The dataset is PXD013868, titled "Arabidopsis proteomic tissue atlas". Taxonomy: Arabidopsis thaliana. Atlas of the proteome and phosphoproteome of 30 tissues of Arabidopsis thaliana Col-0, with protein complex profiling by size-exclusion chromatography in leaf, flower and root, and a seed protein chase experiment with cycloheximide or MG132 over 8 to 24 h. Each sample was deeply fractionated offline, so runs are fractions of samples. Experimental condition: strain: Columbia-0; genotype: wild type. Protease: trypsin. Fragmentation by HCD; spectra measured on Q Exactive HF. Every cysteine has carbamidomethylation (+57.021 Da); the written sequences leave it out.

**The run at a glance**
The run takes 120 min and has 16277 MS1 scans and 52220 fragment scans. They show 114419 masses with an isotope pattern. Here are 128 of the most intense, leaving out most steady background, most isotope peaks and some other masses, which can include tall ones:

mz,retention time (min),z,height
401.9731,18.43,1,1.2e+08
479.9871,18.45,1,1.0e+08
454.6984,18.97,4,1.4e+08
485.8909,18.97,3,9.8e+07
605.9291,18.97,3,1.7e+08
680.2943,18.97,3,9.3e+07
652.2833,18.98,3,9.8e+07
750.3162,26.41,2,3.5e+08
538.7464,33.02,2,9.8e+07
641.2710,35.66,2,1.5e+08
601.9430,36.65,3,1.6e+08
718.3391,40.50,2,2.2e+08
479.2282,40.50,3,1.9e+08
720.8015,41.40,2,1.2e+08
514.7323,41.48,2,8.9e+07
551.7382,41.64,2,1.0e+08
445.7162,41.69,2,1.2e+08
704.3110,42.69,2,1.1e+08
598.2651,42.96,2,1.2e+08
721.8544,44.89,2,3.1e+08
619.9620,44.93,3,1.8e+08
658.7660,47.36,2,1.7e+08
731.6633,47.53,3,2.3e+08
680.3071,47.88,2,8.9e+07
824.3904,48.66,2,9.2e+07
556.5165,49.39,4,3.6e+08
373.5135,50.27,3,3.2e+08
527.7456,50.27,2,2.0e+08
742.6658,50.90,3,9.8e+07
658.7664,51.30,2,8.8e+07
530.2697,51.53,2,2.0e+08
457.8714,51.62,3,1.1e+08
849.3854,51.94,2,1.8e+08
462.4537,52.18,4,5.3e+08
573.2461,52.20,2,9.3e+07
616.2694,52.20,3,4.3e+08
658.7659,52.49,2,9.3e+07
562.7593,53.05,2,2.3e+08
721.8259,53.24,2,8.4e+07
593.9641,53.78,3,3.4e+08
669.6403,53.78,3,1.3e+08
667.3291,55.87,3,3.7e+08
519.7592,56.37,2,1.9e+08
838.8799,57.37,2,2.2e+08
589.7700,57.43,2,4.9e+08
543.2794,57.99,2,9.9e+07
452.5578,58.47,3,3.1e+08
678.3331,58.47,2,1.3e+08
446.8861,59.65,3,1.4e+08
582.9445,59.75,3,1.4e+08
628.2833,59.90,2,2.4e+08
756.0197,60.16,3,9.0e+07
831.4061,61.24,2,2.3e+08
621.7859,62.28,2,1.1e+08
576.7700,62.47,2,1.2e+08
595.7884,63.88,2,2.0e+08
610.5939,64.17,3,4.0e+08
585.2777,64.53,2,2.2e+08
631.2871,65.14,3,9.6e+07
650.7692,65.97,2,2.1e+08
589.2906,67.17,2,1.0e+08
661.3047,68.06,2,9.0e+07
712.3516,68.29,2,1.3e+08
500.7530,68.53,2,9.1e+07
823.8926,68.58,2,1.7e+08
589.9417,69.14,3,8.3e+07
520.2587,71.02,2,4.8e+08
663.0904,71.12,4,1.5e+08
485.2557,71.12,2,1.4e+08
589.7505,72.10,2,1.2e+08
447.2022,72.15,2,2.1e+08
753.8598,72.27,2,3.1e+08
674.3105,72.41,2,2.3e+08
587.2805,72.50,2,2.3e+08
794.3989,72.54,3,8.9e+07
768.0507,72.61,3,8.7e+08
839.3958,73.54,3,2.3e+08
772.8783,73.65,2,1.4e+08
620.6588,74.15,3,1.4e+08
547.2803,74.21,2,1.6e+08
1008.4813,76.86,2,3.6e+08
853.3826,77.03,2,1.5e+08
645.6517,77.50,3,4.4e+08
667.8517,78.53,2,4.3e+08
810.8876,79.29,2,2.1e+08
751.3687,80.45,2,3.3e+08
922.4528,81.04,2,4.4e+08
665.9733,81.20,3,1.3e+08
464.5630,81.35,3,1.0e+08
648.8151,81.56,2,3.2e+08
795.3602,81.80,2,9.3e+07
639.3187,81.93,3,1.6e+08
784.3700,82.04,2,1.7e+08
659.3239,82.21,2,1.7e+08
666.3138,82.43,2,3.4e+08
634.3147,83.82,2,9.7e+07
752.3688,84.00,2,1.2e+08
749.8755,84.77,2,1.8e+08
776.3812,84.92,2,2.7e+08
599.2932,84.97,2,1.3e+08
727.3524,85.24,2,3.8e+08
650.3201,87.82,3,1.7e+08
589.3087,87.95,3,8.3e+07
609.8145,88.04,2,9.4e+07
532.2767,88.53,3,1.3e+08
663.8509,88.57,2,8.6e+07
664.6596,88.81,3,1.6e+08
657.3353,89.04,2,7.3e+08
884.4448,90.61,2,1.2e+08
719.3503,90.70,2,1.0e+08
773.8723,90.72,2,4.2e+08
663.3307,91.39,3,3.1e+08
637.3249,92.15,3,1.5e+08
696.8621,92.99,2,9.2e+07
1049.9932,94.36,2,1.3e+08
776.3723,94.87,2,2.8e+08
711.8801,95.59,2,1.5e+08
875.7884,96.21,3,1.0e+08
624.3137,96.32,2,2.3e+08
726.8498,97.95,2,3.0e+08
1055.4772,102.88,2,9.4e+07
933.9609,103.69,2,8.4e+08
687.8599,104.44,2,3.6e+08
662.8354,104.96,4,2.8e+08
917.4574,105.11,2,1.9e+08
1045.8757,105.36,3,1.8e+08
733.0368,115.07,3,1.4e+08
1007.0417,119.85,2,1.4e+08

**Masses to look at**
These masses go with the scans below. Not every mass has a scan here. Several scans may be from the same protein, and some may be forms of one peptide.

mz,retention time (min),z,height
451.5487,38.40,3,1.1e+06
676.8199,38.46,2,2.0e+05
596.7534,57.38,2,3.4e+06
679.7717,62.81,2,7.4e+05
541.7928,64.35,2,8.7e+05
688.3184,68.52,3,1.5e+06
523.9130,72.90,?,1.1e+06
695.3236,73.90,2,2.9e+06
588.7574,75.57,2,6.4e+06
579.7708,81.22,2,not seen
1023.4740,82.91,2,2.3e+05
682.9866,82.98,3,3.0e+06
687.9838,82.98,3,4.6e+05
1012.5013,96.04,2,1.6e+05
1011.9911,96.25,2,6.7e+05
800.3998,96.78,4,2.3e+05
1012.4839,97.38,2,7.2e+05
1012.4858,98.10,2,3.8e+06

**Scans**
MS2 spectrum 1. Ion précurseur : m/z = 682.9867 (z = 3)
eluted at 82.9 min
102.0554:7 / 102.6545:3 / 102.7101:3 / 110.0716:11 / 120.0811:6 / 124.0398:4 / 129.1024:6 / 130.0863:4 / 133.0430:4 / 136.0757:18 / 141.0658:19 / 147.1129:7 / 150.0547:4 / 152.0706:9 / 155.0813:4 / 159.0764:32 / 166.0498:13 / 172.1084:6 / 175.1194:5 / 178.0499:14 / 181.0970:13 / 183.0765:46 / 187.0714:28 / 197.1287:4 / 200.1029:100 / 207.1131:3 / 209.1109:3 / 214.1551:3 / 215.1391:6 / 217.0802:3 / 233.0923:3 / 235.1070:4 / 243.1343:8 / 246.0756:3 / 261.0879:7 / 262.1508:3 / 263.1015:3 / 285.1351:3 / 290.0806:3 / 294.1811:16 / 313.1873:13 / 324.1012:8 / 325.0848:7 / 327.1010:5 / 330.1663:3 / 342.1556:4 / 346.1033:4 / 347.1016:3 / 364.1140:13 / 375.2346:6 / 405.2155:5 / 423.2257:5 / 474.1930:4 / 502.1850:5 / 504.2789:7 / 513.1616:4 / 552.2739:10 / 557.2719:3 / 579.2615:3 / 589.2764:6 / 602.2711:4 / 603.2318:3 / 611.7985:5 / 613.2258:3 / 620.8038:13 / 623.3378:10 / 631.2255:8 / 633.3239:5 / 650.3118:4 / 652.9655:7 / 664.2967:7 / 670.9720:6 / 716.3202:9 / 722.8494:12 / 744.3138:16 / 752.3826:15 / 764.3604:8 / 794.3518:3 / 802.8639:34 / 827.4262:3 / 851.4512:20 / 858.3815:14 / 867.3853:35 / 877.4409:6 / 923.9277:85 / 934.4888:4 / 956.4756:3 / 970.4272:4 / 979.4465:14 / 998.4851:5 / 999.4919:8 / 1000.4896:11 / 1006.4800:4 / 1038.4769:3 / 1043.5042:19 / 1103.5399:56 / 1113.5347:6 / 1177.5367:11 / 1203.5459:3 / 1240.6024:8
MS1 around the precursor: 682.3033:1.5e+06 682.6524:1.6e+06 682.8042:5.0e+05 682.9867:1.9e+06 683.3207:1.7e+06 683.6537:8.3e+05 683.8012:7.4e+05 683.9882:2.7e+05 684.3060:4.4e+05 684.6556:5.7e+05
Peak annotations: 175.1194 -> y1, 262.1508 -> y2, 375.2346 -> y3, 504.2789 -> y4, 633.3239 -> y5, 764.3604 -> y6, 877.4409 -> y7, 1006.4800 -> y8, 1103.5399 -> y9, 552.2739 -> y9^2, 1240.6024 -> y10, 620.8038 -> y10^2, 722.8494 -> y12^2, 802.8639 -> y13^2, 867.3853 -> y14^2, 923.9277 -> y15^2, 200.1029 -> b2, 313.1873 -> b3, 611.7985 -> y10-18^2, 794.3518 -> y13-17^2, 858.3815 -> y14-18^2, 979.4465 -> y16-17^2, 183.0765 -> b2-17, 172.1084 -> a2, 215.1391 -> int. LE-28, 243.1343 -> int. LE, 285.1351 -> int. FH, 290.0806 -> int. EC, 330.1663 -> int. EIS, 342.1556 -> int. GFH, 347.1016 -> int. ECG, 502.1850 -> int. CGFH, 102.0554 -> imm E, 110.0716 -> imm H, 120.0811 -> imm F, 133.0430 -> imm C(cam)
First choice: AQLECGFHPEIMEEISR with an M+1 precursor - 99%

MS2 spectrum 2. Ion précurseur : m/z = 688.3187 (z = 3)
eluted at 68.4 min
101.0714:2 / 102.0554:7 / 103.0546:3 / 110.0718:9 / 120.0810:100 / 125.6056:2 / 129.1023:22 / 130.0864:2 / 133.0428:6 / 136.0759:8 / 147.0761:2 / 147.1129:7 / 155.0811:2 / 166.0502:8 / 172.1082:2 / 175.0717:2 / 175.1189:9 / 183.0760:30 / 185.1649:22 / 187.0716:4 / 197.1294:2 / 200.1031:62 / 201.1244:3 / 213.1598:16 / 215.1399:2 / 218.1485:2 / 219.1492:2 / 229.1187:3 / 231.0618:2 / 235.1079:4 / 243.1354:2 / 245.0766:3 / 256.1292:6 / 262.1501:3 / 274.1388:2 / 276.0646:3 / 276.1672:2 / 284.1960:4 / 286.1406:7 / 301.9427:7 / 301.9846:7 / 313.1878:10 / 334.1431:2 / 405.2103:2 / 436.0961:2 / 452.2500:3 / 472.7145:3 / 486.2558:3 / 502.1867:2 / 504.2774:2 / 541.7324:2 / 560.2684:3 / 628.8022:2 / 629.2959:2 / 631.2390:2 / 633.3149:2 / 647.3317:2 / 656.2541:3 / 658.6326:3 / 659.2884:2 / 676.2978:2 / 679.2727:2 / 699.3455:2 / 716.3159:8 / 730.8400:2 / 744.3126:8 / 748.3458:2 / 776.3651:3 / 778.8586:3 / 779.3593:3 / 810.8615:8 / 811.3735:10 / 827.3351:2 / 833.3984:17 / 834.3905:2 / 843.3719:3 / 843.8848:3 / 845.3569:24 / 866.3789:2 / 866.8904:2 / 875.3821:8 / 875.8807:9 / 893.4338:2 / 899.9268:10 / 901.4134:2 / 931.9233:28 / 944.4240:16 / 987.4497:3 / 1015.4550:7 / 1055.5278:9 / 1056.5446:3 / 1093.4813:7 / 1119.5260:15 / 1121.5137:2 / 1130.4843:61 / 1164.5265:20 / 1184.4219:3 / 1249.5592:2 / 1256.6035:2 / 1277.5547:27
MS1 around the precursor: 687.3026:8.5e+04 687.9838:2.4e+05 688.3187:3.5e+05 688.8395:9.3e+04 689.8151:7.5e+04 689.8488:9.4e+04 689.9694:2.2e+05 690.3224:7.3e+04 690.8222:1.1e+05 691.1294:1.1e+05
Peak annotations: 175.1189 -> y1, 262.1501 -> y2, 504.2774 -> y4, 633.3149 -> y5, 893.4338 -> y7, 1119.5260 -> y9, 560.2684 -> y9^2, 1256.6035 -> y10, 628.8022 -> y10^2, 730.8400 -> y12^2, 810.8615 -> y13^2, 875.3821 -> y14^2, 931.9233 -> y15^2, 200.1031 -> b2, 313.1878 -> b3, 659.2884 -> b6, 944.4240 -> b16^2, 778.8586 -> y13-64^2, 866.3789 -> y14-18^2, 899.9268 -> y15-64^2, 987.4497 -> y16-17^2, 183.0760 -> b2-17, 172.1082 -> a2, 201.1244 -> int. IS, 215.1399 -> int. LE-28, 243.1354 -> int. LE, 502.1867 -> int. CGFH, 101.0714 -> imm Q, 102.0554 -> imm E, 110.0718 -> imm H, 120.0810 -> imm F, 133.0428 -> imm C(cam), 779.3593 -> y13-64^2+i, 875.8807 -> y14^2+i
First choice: AQLECGFHPEIM[Oxidation]EEISR with an M+1 precursor - 99%

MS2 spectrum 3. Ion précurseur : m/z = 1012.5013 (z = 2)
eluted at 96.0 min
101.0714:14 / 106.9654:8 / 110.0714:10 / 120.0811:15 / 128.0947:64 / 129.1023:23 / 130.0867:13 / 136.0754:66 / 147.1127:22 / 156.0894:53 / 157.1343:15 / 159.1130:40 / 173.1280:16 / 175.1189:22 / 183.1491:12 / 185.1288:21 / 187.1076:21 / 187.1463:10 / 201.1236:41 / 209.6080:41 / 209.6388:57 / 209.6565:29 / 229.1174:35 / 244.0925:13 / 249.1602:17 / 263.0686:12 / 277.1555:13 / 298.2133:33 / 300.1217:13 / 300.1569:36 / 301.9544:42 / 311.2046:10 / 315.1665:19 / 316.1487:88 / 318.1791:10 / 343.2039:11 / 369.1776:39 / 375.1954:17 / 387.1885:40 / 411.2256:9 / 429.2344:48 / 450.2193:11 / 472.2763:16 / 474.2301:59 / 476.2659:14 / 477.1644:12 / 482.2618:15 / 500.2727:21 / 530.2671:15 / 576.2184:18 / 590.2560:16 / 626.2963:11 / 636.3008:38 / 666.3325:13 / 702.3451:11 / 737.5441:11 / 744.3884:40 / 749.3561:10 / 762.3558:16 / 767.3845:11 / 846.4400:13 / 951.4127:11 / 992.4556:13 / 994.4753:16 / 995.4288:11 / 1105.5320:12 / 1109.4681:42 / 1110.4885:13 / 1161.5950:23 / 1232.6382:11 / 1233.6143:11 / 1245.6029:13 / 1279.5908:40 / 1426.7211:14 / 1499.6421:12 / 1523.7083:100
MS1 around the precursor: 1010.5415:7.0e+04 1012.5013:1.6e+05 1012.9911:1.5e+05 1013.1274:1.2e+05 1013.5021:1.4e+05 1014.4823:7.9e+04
Peak annotations: 147.1127 -> y1, 318.1791 -> y3, 375.1954 -> y4, 702.3451 -> y7, 994.4753 -> y9, 1109.4681 -> y10, 1279.5908 -> y12, 1523.7083 -> y14, 762.3558 -> y14^2, 201.1236 -> b2, 316.1487 -> b3, 429.2344 -> b4, 500.2727 -> b5, 744.3884 -> b7, 129.1023 -> y1-18, 130.0867 -> y1-17, 187.1076 -> y2-17, 411.2256 -> b4-18, 482.2618 -> b5-18, 173.1280 -> a2, 472.2763 -> a5, 300.1569 -> int. DLA, 120.0811 -> imm F, 136.0754 -> imm Y
First choice: SIDLAPFGIDYENNVGNGK with an M+1 precursor - 99%

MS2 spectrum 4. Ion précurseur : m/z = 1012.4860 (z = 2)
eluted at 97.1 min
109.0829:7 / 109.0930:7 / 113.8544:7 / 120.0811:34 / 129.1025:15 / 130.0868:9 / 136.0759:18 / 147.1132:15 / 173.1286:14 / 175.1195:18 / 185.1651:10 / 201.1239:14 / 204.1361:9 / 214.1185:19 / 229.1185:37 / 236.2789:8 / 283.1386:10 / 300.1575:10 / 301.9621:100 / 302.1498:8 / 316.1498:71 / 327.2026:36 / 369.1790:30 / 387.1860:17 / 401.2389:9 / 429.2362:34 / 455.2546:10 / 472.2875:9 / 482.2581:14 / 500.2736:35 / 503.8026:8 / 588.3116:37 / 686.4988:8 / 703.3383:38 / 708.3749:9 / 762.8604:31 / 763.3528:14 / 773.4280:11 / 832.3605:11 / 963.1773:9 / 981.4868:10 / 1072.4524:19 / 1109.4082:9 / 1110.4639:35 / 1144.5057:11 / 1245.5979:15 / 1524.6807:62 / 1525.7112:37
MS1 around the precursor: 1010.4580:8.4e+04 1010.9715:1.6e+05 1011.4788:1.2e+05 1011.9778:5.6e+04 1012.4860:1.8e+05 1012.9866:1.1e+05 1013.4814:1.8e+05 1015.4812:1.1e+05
Peak annotations: 147.1132 -> y1, 204.1361 -> y2, 588.3116 -> y6, 703.3383 -> y7, 1110.4639 -> y10, 762.8604 -> y14^2, 201.1239 -> b2, 316.1498 -> b3, 429.2362 -> b4, 500.2736 -> b5, 129.1025 -> y1-18, 130.0868 -> y1-17, 482.2581 -> b5-18, 173.1286 -> a2, 401.2389 -> a4, 214.1185 -> int. NV, 229.1185 -> int. ID, 300.1575 -> int. DLA, 302.1498 -> int. PFG, 120.0811 -> imm F, 136.0759 -> imm Y
First choice: SIDLAPFGIDYEN[Deamidated]NVGNGK - 80% / SIDLAPFGIDYENNVGN[Deamidated]GK - 15%
Too few site-determining ions to place the modification firmly.

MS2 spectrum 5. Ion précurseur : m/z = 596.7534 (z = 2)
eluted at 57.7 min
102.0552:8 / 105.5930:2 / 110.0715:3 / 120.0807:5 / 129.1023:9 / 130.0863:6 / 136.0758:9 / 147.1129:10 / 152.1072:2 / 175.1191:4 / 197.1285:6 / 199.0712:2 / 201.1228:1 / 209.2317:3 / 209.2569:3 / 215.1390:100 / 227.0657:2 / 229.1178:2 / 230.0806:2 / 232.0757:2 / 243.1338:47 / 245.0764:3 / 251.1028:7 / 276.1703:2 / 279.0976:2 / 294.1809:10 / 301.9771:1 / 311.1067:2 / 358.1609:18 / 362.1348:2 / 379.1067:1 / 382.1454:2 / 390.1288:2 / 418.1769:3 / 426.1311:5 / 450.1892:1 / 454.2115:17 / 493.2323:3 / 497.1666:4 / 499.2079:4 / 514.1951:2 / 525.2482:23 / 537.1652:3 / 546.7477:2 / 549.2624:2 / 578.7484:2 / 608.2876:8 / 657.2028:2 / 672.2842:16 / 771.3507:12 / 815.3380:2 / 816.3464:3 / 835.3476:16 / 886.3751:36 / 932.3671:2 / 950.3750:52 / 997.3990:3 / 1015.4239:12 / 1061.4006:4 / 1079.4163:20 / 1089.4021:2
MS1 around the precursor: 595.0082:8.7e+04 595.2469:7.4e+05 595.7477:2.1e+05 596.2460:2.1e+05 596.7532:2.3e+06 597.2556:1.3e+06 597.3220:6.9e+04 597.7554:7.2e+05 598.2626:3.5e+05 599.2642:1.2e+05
Peak annotations: 147.1129 -> y1, 294.1809 -> y2, 454.2115 -> y3, 525.2482 -> y4, 672.2842 -> y5, 835.3476 -> y6, 418.1769 -> y6^2, 950.3750 -> y7, 1079.4163 -> y8, 243.1338 -> b2, 358.1609 -> b3, 129.1023 -> y1-18, 130.0863 -> y1-17, 276.1703 -> y2-18, 608.2876 -> y5-64, 771.3507 -> y6-64, 886.3751 -> y7-64, 932.3671 -> y7-18, 1015.4239 -> y8-64, 1061.4006 -> y8-18, 215.1390 -> a2, 227.0657 -> int. ED-18, 232.0757 -> int. AC, 245.0764 -> int. ED, 251.1028 -> int. DY-28, 279.0976 -> int. DY, 311.1067 -> int. YM[Oxidation], 382.1454 -> int. YM[Oxidation]A, 426.1311 -> int. DYM[Oxidation], 497.1666 -> int. DYM[Oxidation]A, 102.0552 -> imm E, 120.0807 -> imm F, 136.0758 -> imm Y
First choice: LEDYM[Oxidation]ACFK - 99%

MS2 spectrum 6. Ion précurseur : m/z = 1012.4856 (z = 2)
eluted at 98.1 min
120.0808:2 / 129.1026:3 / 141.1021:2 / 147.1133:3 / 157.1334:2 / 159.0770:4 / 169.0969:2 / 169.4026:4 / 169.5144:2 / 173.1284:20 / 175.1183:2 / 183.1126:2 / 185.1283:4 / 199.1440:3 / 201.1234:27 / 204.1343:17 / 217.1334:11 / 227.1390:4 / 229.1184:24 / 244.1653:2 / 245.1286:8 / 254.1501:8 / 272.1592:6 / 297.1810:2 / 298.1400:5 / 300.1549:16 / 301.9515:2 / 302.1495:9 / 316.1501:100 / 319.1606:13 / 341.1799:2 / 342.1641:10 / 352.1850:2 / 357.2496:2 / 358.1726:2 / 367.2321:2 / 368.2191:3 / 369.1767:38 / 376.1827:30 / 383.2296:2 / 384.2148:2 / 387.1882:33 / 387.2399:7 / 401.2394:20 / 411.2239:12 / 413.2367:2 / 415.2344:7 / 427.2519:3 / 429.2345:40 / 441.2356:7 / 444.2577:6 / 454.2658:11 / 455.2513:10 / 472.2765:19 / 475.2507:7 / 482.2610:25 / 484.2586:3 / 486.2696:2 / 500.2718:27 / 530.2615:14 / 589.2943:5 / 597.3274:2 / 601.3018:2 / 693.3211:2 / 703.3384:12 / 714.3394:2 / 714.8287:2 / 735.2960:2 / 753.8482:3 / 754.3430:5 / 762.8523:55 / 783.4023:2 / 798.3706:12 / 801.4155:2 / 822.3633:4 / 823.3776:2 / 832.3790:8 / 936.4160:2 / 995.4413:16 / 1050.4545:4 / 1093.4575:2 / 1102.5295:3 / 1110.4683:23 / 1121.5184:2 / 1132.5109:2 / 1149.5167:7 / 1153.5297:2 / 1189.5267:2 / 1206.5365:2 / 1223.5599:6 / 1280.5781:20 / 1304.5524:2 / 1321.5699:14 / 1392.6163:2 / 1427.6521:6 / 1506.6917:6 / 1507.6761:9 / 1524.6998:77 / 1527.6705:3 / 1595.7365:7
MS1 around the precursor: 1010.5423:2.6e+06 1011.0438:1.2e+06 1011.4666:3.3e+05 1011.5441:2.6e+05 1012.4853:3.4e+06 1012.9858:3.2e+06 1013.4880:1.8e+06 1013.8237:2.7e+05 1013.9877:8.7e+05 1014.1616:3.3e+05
Peak annotations: 147.1133 -> y1, 204.1343 -> y2, 319.1606 -> y3, 376.1827 -> y4, 475.2507 -> y5, 589.2943 -> y6, 703.3384 -> y7, 832.3790 -> y8, 995.4413 -> y9, 1110.4683 -> y10, 1223.5599 -> y11, 1280.5781 -> y12, 1427.6521 -> y13, 1524.6998 -> y14, 762.8523 -> y14^2, 1595.7365 -> y15, 798.3706 -> y15^2, 201.1234 -> b2, 316.1501 -> b3, 429.2345 -> b4, 500.2718 -> b5, 597.3274 -> b6, 801.4155 -> b8, 129.1026 -> y1-18, 358.1726 -> y4-18, 1206.5365 -> y11-17, 1506.6917 -> y14-18, 1507.6761 -> y14-17, 753.8482 -> y14-18^2, 754.3430 -> y14-17^2, 183.1126 -> b2-18, 298.1400 -> b3-18, 411.2239 -> b4-18, 482.2610 -> b5-18, 783.4023 -> b8-18, 173.1284 -> a2, 401.2394 -> a4, 472.2765 -> a5, 141.1021 -> int. AP-28, 157.1334 -> int. LA-28, 169.0969 -> int. AP, 185.1283 -> int. LA, 217.1334 -> int. PF-28, 229.1184 -> int. ID, 245.1286 -> int. PF, 300.1549 -> int. DLA, 302.1495 -> int. PFG, 413.2367 -> int. IDLA, 415.2344 -> int. PFGI, 530.2615 -> int. PFGID, 693.3211 -> int. PFGIDY, 120.0808 -> imm F
First choice: SIDLAPFGIDYENNVGN[Deamidated]GK - 99%

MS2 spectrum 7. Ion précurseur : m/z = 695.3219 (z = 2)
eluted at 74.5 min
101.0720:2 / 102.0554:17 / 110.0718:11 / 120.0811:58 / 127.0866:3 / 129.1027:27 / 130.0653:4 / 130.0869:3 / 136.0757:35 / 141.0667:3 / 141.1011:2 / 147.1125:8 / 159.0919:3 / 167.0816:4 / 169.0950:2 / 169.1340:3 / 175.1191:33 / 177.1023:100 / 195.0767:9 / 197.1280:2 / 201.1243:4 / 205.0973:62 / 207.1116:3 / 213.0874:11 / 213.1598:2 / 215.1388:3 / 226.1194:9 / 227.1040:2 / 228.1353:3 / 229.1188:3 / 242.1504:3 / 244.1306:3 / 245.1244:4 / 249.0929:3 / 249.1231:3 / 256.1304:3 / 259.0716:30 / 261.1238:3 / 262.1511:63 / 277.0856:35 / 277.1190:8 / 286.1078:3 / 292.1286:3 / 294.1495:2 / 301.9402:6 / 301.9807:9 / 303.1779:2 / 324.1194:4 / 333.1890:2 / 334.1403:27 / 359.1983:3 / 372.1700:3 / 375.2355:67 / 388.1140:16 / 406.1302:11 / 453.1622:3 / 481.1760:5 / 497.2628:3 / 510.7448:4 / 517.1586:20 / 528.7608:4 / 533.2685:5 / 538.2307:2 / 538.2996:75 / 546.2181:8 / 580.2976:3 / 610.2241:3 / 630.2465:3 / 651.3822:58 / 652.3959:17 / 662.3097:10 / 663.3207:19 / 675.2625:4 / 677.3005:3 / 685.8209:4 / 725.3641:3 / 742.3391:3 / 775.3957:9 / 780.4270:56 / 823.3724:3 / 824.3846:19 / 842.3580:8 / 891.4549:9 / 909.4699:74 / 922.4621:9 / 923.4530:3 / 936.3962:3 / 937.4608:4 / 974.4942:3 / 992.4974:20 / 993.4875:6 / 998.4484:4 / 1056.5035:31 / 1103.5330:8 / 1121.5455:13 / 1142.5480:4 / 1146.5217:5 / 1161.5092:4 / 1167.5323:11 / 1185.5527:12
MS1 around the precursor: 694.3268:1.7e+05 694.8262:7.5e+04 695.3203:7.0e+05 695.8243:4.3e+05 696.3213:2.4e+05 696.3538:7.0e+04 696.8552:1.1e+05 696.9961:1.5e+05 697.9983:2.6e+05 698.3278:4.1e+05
Peak annotations: 175.1191 -> y1, 262.1511 -> y2, 375.2355 -> y3, 538.2996 -> y4, 651.3822 -> y5, 780.4270 -> y6, 909.4699 -> y7, 1056.5035 -> y8, 528.7608 -> y8^2, 1185.5527 -> y9, 205.0973 -> b2, 334.1403 -> b3, 481.1760 -> b4, 610.2241 -> b5, 245.1244 -> y2-17, 891.4549 -> y7-18, 1121.5455 -> y9-64, 1167.5323 -> y9-18, 546.2181 -> b5-64, 675.2625 -> b6-64, 177.1023 -> a2, 663.3207 -> p-64^2, 201.1243 -> int. LS, 249.0929 -> int. EM[Oxidation]-28, 249.1231 -> int. FE-28, 277.0856 -> int. EM[Oxidation], 277.1190 -> int. FE, 406.1302 -> int. EM[Oxidation]E, 102.0554 -> imm E, 120.0811 -> imm F, 136.0757 -> imm Y
First choice: GFEM[Oxidation]EELYLSR - 99%

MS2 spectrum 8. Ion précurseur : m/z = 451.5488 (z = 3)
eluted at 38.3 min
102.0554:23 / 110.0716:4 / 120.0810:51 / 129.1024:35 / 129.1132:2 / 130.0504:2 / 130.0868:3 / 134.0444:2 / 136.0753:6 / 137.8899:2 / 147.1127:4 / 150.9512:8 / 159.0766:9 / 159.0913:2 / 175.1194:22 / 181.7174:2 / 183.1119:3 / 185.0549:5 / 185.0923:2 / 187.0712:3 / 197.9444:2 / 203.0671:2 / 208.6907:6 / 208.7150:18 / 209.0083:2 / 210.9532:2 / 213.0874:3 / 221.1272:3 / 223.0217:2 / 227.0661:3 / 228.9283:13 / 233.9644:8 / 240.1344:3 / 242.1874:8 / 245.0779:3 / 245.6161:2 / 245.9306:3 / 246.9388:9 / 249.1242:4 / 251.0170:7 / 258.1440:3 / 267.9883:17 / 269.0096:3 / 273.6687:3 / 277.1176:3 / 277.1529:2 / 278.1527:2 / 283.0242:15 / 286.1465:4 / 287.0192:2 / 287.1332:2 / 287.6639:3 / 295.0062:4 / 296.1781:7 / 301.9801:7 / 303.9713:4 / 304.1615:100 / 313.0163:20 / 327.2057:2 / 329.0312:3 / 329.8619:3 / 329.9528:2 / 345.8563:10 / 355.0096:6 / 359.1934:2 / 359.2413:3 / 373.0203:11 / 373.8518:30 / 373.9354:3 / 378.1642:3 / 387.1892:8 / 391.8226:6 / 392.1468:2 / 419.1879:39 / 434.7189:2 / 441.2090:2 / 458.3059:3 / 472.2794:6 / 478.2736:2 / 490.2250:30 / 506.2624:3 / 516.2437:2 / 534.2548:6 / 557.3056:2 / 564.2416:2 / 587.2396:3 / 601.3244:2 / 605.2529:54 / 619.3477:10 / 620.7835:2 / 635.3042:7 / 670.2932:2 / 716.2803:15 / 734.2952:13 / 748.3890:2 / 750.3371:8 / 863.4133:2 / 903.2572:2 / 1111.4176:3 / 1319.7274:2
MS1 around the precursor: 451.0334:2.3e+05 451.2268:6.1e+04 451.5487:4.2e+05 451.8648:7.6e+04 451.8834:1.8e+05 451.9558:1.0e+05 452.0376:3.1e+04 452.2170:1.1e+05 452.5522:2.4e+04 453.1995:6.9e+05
Peak annotations: 175.1194 -> y1, 304.1615 -> y2, 419.1879 -> y3, 490.2250 -> y4, 245.6161 -> y4^2, 605.2529 -> y5, 734.2952 -> y6, 242.1874 -> b2, 472.2794 -> b4, 619.3477 -> b5, 748.3890 -> b6, 863.4133 -> b7, 287.1332 -> y2-17, 587.2396 -> y5-18, 716.2803 -> y6-18, 516.2437 -> b9-18^2, 159.0766 -> int. DA-28, 187.0712 -> int. DA, 221.1272 -> int. TF-28, 227.0661 -> int. ED-18, 240.1344 -> int. KE-18, 245.0779 -> int. ED, 249.1242 -> int. TF, 258.1440 -> int. KE, 277.1176 -> int. FE, 359.1934 -> int. KET, 378.1642 -> int. ETF, 392.1468 -> int. FED, 506.2624 -> int. KETF, 102.0554 -> imm E, 120.0810 -> imm F, 129.1132 -> imm R
First choice: IKETFEDADER - 98%

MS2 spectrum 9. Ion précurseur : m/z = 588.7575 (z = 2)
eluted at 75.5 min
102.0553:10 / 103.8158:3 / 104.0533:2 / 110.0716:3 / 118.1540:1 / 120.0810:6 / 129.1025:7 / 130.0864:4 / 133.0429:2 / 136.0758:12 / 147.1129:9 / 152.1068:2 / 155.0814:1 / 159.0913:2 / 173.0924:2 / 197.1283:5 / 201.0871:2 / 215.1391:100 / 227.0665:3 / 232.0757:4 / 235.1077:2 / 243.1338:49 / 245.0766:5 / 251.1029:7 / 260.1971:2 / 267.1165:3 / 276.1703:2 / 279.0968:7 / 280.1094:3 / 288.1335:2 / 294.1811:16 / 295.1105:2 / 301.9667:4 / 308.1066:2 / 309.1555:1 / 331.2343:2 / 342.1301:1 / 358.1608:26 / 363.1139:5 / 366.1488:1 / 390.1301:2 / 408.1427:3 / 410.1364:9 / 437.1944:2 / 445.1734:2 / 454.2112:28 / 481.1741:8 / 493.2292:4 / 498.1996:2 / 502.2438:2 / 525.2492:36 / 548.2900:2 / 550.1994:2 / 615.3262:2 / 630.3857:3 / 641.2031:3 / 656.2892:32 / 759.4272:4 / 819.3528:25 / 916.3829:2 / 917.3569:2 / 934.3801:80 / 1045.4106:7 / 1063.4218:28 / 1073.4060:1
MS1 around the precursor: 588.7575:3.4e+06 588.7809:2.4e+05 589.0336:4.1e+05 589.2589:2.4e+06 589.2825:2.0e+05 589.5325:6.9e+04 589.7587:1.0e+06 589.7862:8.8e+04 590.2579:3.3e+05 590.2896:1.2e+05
Against scan 5, the neutral mass is about 15.99 Da lighter. The peaks in common include that scan's b2, b3, y1, y2, y3 and y4. Moved by the same mass: scan 5's y5 to 656.2892, y6 to 819.3528, y7 to 934.3801, y8 to 1063.4218.
Peak annotations: 147.1129 -> y1, 294.1811 -> y2, 454.2112 -> y3, 525.2492 -> y4, 656.2892 -> y5, 819.3528 -> y6, 934.3801 -> y7, 1063.4218 -> y8, 243.1338 -> b2, 358.1608 -> b3, 129.1025 -> y1-18, 130.0864 -> y1-17, 276.1703 -> y2-18, 917.3569 -> y7-17, 1045.4106 -> y8-18, 215.1391 -> a2, 227.0665 -> int. ED-18, 232.0757 -> int. AC, 245.0766 -> int. ED, 251.1029 -> int. DY-28, 267.1165 -> int. YM-28, 279.0968 -> int. DY, 280.1094 -> int. CF-28, 295.1105 -> int. YM, 308.1066 -> int. CF, 363.1139 -> int. MAC, 366.1488 -> int. YMA, 390.1301 -> int. EDY-18, 408.1427 -> int. EDY, 410.1364 -> int. DYM, 481.1741 -> int. DYMA, 102.0553 -> imm E, 104.0533 -> imm M, 120.0810 -> imm F, 133.0429 -> imm C(cam), 136.0758 -> imm Y
First choice: LEDYMACFK - 99%

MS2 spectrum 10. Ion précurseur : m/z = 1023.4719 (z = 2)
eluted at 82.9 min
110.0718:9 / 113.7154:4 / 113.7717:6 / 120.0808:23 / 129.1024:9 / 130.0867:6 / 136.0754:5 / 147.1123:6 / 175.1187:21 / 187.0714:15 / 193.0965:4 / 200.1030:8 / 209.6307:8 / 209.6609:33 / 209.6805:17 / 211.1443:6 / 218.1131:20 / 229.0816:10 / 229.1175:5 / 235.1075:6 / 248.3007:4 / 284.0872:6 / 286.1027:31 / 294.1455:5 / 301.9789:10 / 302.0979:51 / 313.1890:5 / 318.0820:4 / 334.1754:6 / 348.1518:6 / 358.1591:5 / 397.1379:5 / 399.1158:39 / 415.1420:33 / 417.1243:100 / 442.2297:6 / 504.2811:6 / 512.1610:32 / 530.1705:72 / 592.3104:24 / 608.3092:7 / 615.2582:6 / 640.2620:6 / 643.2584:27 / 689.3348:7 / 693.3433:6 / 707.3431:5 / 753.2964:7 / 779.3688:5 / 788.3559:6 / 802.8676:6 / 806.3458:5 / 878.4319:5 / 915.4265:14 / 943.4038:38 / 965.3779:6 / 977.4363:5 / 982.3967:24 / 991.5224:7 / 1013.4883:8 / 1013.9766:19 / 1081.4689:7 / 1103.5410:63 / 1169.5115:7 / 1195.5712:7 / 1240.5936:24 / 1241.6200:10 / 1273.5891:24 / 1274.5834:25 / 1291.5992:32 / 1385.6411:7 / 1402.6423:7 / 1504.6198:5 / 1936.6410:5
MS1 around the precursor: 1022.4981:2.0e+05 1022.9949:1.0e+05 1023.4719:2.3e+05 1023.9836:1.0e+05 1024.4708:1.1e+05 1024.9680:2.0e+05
Peak annotations: 175.1187 -> y1, 504.2811 -> y4, 1103.5410 -> y9, 1240.5936 -> y10, 802.8676 -> y13^2, 200.1030 -> b2, 313.1890 -> b3, 442.2297 -> b4, 806.3458 -> b7, 943.4038 -> b8, 1169.5115 -> b10, 915.4265 -> y15-17^2, 110.0718 -> imm H, 120.0808 -> imm F
First choice: AQLECGFHPEIMEEISR - 99%

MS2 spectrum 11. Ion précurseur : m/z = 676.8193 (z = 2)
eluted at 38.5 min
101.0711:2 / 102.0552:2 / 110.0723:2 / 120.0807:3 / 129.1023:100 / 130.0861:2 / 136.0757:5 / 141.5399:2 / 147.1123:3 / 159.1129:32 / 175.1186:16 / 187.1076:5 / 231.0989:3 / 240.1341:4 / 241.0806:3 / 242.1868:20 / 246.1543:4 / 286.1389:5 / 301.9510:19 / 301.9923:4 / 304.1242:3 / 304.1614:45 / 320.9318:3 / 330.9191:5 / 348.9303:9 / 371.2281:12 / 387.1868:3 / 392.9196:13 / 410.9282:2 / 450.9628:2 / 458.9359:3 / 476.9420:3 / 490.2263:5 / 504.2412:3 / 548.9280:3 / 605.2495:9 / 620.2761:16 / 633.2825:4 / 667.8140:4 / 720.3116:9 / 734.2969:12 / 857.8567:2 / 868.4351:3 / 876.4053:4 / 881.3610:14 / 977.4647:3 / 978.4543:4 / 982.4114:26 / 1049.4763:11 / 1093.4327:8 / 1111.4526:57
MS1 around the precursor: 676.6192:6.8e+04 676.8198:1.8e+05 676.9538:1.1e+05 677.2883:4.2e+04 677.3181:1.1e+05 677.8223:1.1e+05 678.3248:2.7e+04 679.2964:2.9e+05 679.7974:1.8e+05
Same neutral mass as scan 8, in a different charge state and at about the same time. Shared peaks include scan 8's b2, y1, y2, y4, y5 and y6.
Peak annotations: 175.1186 -> y1, 304.1614 -> y2, 490.2263 -> y4, 605.2495 -> y5, 734.2969 -> y6, 881.3610 -> y7, 982.4114 -> y8, 1111.4526 -> y9, 620.2761 -> y10^2, 242.1868 -> b2, 371.2281 -> b3, 1049.4763 -> b9, 1093.4327 -> y9-18, 667.8140 -> p-18^2, 231.0989 -> int. ET, 102.0552 -> imm E, 120.0807 -> imm F
First choice: IKETFEDADER - 99%

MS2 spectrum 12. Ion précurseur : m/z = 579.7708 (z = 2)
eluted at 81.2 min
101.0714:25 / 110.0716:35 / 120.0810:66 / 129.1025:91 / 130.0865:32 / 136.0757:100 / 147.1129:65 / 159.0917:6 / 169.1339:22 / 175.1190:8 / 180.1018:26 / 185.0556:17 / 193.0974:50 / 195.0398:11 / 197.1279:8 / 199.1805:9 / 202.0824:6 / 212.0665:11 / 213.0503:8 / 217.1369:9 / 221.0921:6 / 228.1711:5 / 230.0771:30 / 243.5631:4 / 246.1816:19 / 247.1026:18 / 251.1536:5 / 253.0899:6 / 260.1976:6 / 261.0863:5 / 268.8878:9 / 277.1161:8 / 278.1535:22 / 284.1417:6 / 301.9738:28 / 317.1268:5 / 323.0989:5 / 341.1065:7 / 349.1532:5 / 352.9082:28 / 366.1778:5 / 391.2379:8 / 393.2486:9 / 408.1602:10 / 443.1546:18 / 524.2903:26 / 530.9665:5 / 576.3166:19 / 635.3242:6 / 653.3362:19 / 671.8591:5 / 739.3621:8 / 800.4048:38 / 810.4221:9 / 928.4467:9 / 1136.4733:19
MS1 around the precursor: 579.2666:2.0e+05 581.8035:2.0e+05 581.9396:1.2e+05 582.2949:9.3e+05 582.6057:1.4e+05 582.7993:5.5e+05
Peak annotations: 147.1129 -> y1, 246.1816 -> y2, 393.2486 -> y3, 524.2903 -> y4, 653.3362 -> y5, 800.4048 -> y6, 230.0771 -> b2, 129.1025 -> y1-18, 130.0865 -> y1-17, 228.1711 -> y2-18, 635.3242 -> y5-18, 212.0665 -> b2-18, 213.0503 -> b2-17, 341.1065 -> b3-17, 202.0824 -> a2, 408.1602 -> int. FEM, 101.0714 -> imm Q, 120.0810 -> imm F
First choice: DNQFEMFVK with an M+1 precursor - 99%

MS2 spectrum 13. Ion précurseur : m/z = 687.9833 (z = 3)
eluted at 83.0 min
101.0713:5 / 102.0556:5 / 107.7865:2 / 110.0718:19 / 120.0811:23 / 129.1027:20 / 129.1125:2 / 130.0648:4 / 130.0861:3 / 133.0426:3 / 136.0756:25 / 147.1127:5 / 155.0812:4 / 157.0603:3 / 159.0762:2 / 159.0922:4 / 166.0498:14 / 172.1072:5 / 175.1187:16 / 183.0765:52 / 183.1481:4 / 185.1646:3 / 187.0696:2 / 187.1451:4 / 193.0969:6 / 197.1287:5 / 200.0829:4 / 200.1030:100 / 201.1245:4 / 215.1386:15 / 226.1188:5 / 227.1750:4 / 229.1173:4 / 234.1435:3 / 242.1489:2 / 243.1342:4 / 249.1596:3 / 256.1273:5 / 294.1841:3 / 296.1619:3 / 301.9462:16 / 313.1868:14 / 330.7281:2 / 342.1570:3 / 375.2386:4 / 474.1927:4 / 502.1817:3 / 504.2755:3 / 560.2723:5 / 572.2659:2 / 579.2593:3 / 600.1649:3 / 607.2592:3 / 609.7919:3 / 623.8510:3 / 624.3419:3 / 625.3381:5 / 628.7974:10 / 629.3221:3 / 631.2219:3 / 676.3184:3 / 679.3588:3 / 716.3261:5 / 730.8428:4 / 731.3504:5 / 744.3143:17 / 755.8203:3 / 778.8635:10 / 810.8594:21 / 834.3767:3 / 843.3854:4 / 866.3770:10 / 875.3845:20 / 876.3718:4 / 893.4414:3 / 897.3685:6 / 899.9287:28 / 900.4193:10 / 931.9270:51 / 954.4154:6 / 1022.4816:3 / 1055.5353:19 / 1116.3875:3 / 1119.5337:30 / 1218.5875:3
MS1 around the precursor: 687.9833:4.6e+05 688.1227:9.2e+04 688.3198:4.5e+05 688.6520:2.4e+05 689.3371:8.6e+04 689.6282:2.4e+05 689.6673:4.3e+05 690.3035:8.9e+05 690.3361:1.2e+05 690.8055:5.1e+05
Relative to scan 10, the neutral mass is about 16.00 Da heavier. The peaks in common include that scan's b2, b3, y1 and y4. Shifted by that mass, divided by the ion's charge: that scan's y9 to 1119.5337, y13^2 to 810.8594.
Peak annotations: 175.1187 -> y1, 375.2386 -> y3, 504.2755 -> y4, 893.4414 -> y7, 1022.4816 -> y8, 1119.5337 -> y9, 560.2723 -> y9^2, 628.7974 -> y10^2, 730.8428 -> y12^2, 810.8594 -> y13^2, 875.3845 -> y14^2, 931.9270 -> y15^2, 200.1030 -> b2, 313.1868 -> b3, 1055.5353 -> y9-64, 778.8635 -> y13-64^2, 843.3854 -> y14-64^2, 866.3770 -> y14-18^2, 899.9287 -> y15-64^2, 183.0765 -> b2-17, 296.1619 -> b3-17, 172.1072 -> a2, 201.1245 -> int. IS, 215.1386 -> int. LE-28, 242.1489 -> int. QL, 243.1342 -> int. LE, 342.1570 -> int. GFH, 101.0713 -> imm Q, 102.0556 -> imm E, 110.0718 -> imm H, 120.0811 -> imm F, 129.1125 -> imm R, 133.0426 -> imm C(cam), 731.3504 -> y12^2+i
First choice: AQLECGFHPEIM[Oxidation]EEISR - 99%

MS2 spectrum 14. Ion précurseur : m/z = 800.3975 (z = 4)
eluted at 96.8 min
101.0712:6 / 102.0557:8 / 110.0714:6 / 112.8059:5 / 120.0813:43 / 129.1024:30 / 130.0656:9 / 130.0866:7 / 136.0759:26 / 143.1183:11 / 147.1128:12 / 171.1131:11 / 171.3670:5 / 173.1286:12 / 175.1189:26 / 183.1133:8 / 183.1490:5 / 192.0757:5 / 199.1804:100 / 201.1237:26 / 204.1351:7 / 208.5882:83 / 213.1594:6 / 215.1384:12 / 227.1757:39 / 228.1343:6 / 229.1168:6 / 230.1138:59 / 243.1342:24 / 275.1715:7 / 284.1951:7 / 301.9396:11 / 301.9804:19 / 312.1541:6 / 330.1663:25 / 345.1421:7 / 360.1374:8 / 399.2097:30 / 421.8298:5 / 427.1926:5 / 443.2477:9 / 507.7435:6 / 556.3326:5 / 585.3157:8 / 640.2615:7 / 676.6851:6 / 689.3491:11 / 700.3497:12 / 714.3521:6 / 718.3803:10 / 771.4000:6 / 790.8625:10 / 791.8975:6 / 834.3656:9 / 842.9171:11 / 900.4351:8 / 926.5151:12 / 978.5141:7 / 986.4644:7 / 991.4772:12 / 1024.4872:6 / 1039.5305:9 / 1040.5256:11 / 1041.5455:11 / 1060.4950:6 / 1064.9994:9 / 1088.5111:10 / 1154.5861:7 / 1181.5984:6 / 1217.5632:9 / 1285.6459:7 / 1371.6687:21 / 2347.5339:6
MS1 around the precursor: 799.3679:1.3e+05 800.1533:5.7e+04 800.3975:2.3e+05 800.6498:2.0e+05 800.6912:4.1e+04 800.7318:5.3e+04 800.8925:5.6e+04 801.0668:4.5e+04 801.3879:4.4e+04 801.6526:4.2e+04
Peak annotations: 175.1189 -> y1, 399.2097 -> y3, 585.3157 -> y5, 714.3521 -> y6, 1088.5111 -> y9, 1217.5632 -> y10, 842.9171 -> y15^2, 900.4351 -> y16^2, 1371.6687 -> y24^2, 227.1757 -> b2, 284.1951 -> b3, 926.5151 -> b9, 1285.6459 -> b12, 791.8975 -> b15-18^2, 199.1804 -> a2, 230.1138 -> int. GAT, 312.1541 -> int. VTE-18, 330.1663 -> int. VTE, 360.1374 -> int. TEE, 101.0712 -> imm Q, 102.0557 -> imm E, 110.0714 -> imm H, 120.0813 -> imm F
First choice: LIGATSHFVTEELDSGPIIEQM[Oxidation]VESVSHR with an M+1 precursor - 90%

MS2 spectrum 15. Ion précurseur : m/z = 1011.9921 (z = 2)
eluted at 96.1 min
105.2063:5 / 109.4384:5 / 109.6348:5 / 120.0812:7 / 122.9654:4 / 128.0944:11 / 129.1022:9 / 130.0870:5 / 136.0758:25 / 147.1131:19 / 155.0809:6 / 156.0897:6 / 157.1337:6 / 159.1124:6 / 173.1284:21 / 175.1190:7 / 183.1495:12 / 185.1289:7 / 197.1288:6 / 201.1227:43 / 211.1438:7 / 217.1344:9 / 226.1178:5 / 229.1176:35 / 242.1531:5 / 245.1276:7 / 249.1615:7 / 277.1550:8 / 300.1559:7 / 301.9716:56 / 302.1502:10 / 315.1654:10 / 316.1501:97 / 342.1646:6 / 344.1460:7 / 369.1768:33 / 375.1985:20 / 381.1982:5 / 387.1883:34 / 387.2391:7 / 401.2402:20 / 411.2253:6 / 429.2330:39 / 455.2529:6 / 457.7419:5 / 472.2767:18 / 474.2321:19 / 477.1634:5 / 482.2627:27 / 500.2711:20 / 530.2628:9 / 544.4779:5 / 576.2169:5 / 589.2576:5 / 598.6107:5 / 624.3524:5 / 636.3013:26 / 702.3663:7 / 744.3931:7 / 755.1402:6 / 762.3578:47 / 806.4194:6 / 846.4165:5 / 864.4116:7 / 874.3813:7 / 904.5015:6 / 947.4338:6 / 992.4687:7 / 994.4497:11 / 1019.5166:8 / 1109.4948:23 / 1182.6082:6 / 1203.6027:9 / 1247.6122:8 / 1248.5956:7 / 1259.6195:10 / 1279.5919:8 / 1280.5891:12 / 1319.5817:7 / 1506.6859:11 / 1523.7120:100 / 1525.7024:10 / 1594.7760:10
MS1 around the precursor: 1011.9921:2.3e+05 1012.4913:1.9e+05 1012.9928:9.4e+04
Against scan 6, this peptide measures about 0.99 Da lighter. The peaks in common include that scan's b2, b3, b4, b5 and y1. Shifted by that mass: scan 6's y4 to 375.1985, y9 to 994.4497, y10 to 1109.4948, y12 to 1279.5919, y14 to 1523.7120.
Peak annotations: 147.1131 -> y1, 375.1985 -> y4, 994.4497 -> y9, 1109.4948 -> y10, 1279.5919 -> y12, 1523.7120 -> y14, 762.3578 -> y14^2, 201.1227 -> b2, 316.1501 -> b3, 429.2330 -> b4, 500.2711 -> b5, 744.3931 -> b7, 129.1022 -> y1-18, 130.0870 -> y1-17, 1506.6859 -> y14-17, 411.2253 -> b4-18, 482.2627 -> b5-18, 173.1284 -> a2, 401.2402 -> a4, 472.2767 -> a5, 157.1337 -> int. LA-28, 185.1289 -> int. LA, 217.1344 -> int. PF-28, 229.1176 -> int. ID, 245.1276 -> int. PF, 300.1559 -> int. DLA, 302.1502 -> int. PFG, 530.2628 -> int. PFGID, 120.0812 -> imm F, 136.0758 -> imm Y, 1280.5891 -> y12+i
First choice: SIDLAPFGIDYENNVGNGK - 99%

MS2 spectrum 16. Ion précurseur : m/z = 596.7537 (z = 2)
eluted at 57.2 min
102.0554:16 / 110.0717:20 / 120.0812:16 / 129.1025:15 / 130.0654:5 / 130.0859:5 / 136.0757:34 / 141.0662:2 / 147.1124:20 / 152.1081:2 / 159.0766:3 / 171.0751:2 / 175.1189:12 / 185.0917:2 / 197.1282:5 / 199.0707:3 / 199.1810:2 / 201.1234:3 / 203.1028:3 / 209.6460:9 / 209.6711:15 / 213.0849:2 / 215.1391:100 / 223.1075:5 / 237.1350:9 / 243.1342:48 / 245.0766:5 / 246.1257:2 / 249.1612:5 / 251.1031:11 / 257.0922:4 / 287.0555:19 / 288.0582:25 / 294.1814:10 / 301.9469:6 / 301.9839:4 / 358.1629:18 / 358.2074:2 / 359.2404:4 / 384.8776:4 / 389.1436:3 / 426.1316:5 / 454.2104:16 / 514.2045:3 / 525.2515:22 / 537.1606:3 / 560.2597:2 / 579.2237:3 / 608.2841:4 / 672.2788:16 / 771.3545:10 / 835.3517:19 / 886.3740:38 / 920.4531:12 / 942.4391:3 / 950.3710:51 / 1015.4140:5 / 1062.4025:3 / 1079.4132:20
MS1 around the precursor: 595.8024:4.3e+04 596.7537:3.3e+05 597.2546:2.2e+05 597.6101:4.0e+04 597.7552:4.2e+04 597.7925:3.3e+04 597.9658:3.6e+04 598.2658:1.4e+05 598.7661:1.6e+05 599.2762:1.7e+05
Same precursor as scan 5. Shared peaks include scan 5's y1, y2, y3, y4, y5, y6, y7 and y8.
Peak annotations: 147.1124 -> y1, 294.1814 -> y2, 454.2104 -> y3, 525.2515 -> y4, 672.2788 -> y5, 835.3517 -> y6, 950.3710 -> y7, 1079.4132 -> y8, 243.1342 -> b2, 358.1629 -> b3, 129.1025 -> y1-18, 130.0859 -> y1-17, 608.2841 -> y5-64, 886.3740 -> y7-64, 1015.4140 -> y8-64, 1062.4025 -> y8-17, 215.1391 -> a2, 245.0766 -> int. ED, 426.1316 -> int. DYM[Oxidation], 102.0554 -> imm E, 120.0812 -> imm F, 136.0757 -> imm Y
First choice: LEDYM[Oxidation]ACFK - 99%

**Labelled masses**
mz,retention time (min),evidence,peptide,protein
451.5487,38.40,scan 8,IKETFEDADER,CPN60A1
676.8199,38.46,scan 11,IKETFEDADER,CPN60A1
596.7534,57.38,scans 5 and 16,LEDYM[Oxidation]ACFK,DUF1216 domain-containing protein (A0A178UDU7)
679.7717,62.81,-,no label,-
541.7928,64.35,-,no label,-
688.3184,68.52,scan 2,AQLECGFHPEIM[Oxidation]EEISR with an M+1 precursor,SLH domain-containing protein (Q9LI75)
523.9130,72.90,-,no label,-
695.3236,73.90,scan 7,GFEM[Oxidation]EELYLSR,SLH domain-containing protein (Q9LI75)
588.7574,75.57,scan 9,LEDYMACFK,DUF1216 domain-containing protein (A0A178UDU7)
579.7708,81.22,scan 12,DNQFEMFVK with an M+1 precursor,DUF1216 domain-containing protein (A0A178UDU7)
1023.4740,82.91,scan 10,AQLECGFHPEIMEEISR,SLH domain-containing protein (Q9LI75)
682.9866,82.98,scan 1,AQLECGFHPEIMEEISR with an M+1 precursor,SLH domain-containing protein (Q9LI75)
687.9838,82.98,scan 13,AQLECGFHPEIM[Oxidation]EEISR,SLH domain-containing protein (Q9LI75)
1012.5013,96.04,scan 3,SIDLAPFGIDYENNVGNGK with an M+1 precursor,DUF1216 domain-containing protein (A0A178UDU7)
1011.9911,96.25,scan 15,SIDLAPFGIDYENNVGNGK,DUF1216 domain-containing protein (A0A178UDU7)
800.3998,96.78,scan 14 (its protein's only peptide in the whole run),LIGATSHFVTEELDSGPIIEQM[Oxidation]VESVSHR with an M+1 precursor,PURU1 (rests on one peptide)
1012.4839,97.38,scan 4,SIDLAPFGIDYEN[Deamidated]NVGNGK (site uncertain),DUF1216 domain-containing protein (A0A178UDU7)
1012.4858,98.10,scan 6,SIDLAPFGIDYENNVGN[Deamidated]GK,DUF1216 domain-containing protein (A0A178UDU7)

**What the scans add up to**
- Scans 1, 2, 7, 10 and 13: 2 peptides of SLH domain-containing protein (Q9LI75). These scans cover residues 308-324 and 435-445 of its 567 residues.
- Scans 3, 4, 5, 6, 9, 12, 15 and 16: 3 peptides of DUF1216 domain-containing protein (At5g61720, A0A178UDU7). These scans cover residues 90-98, 256-264 and 356-374 of its 390 residues.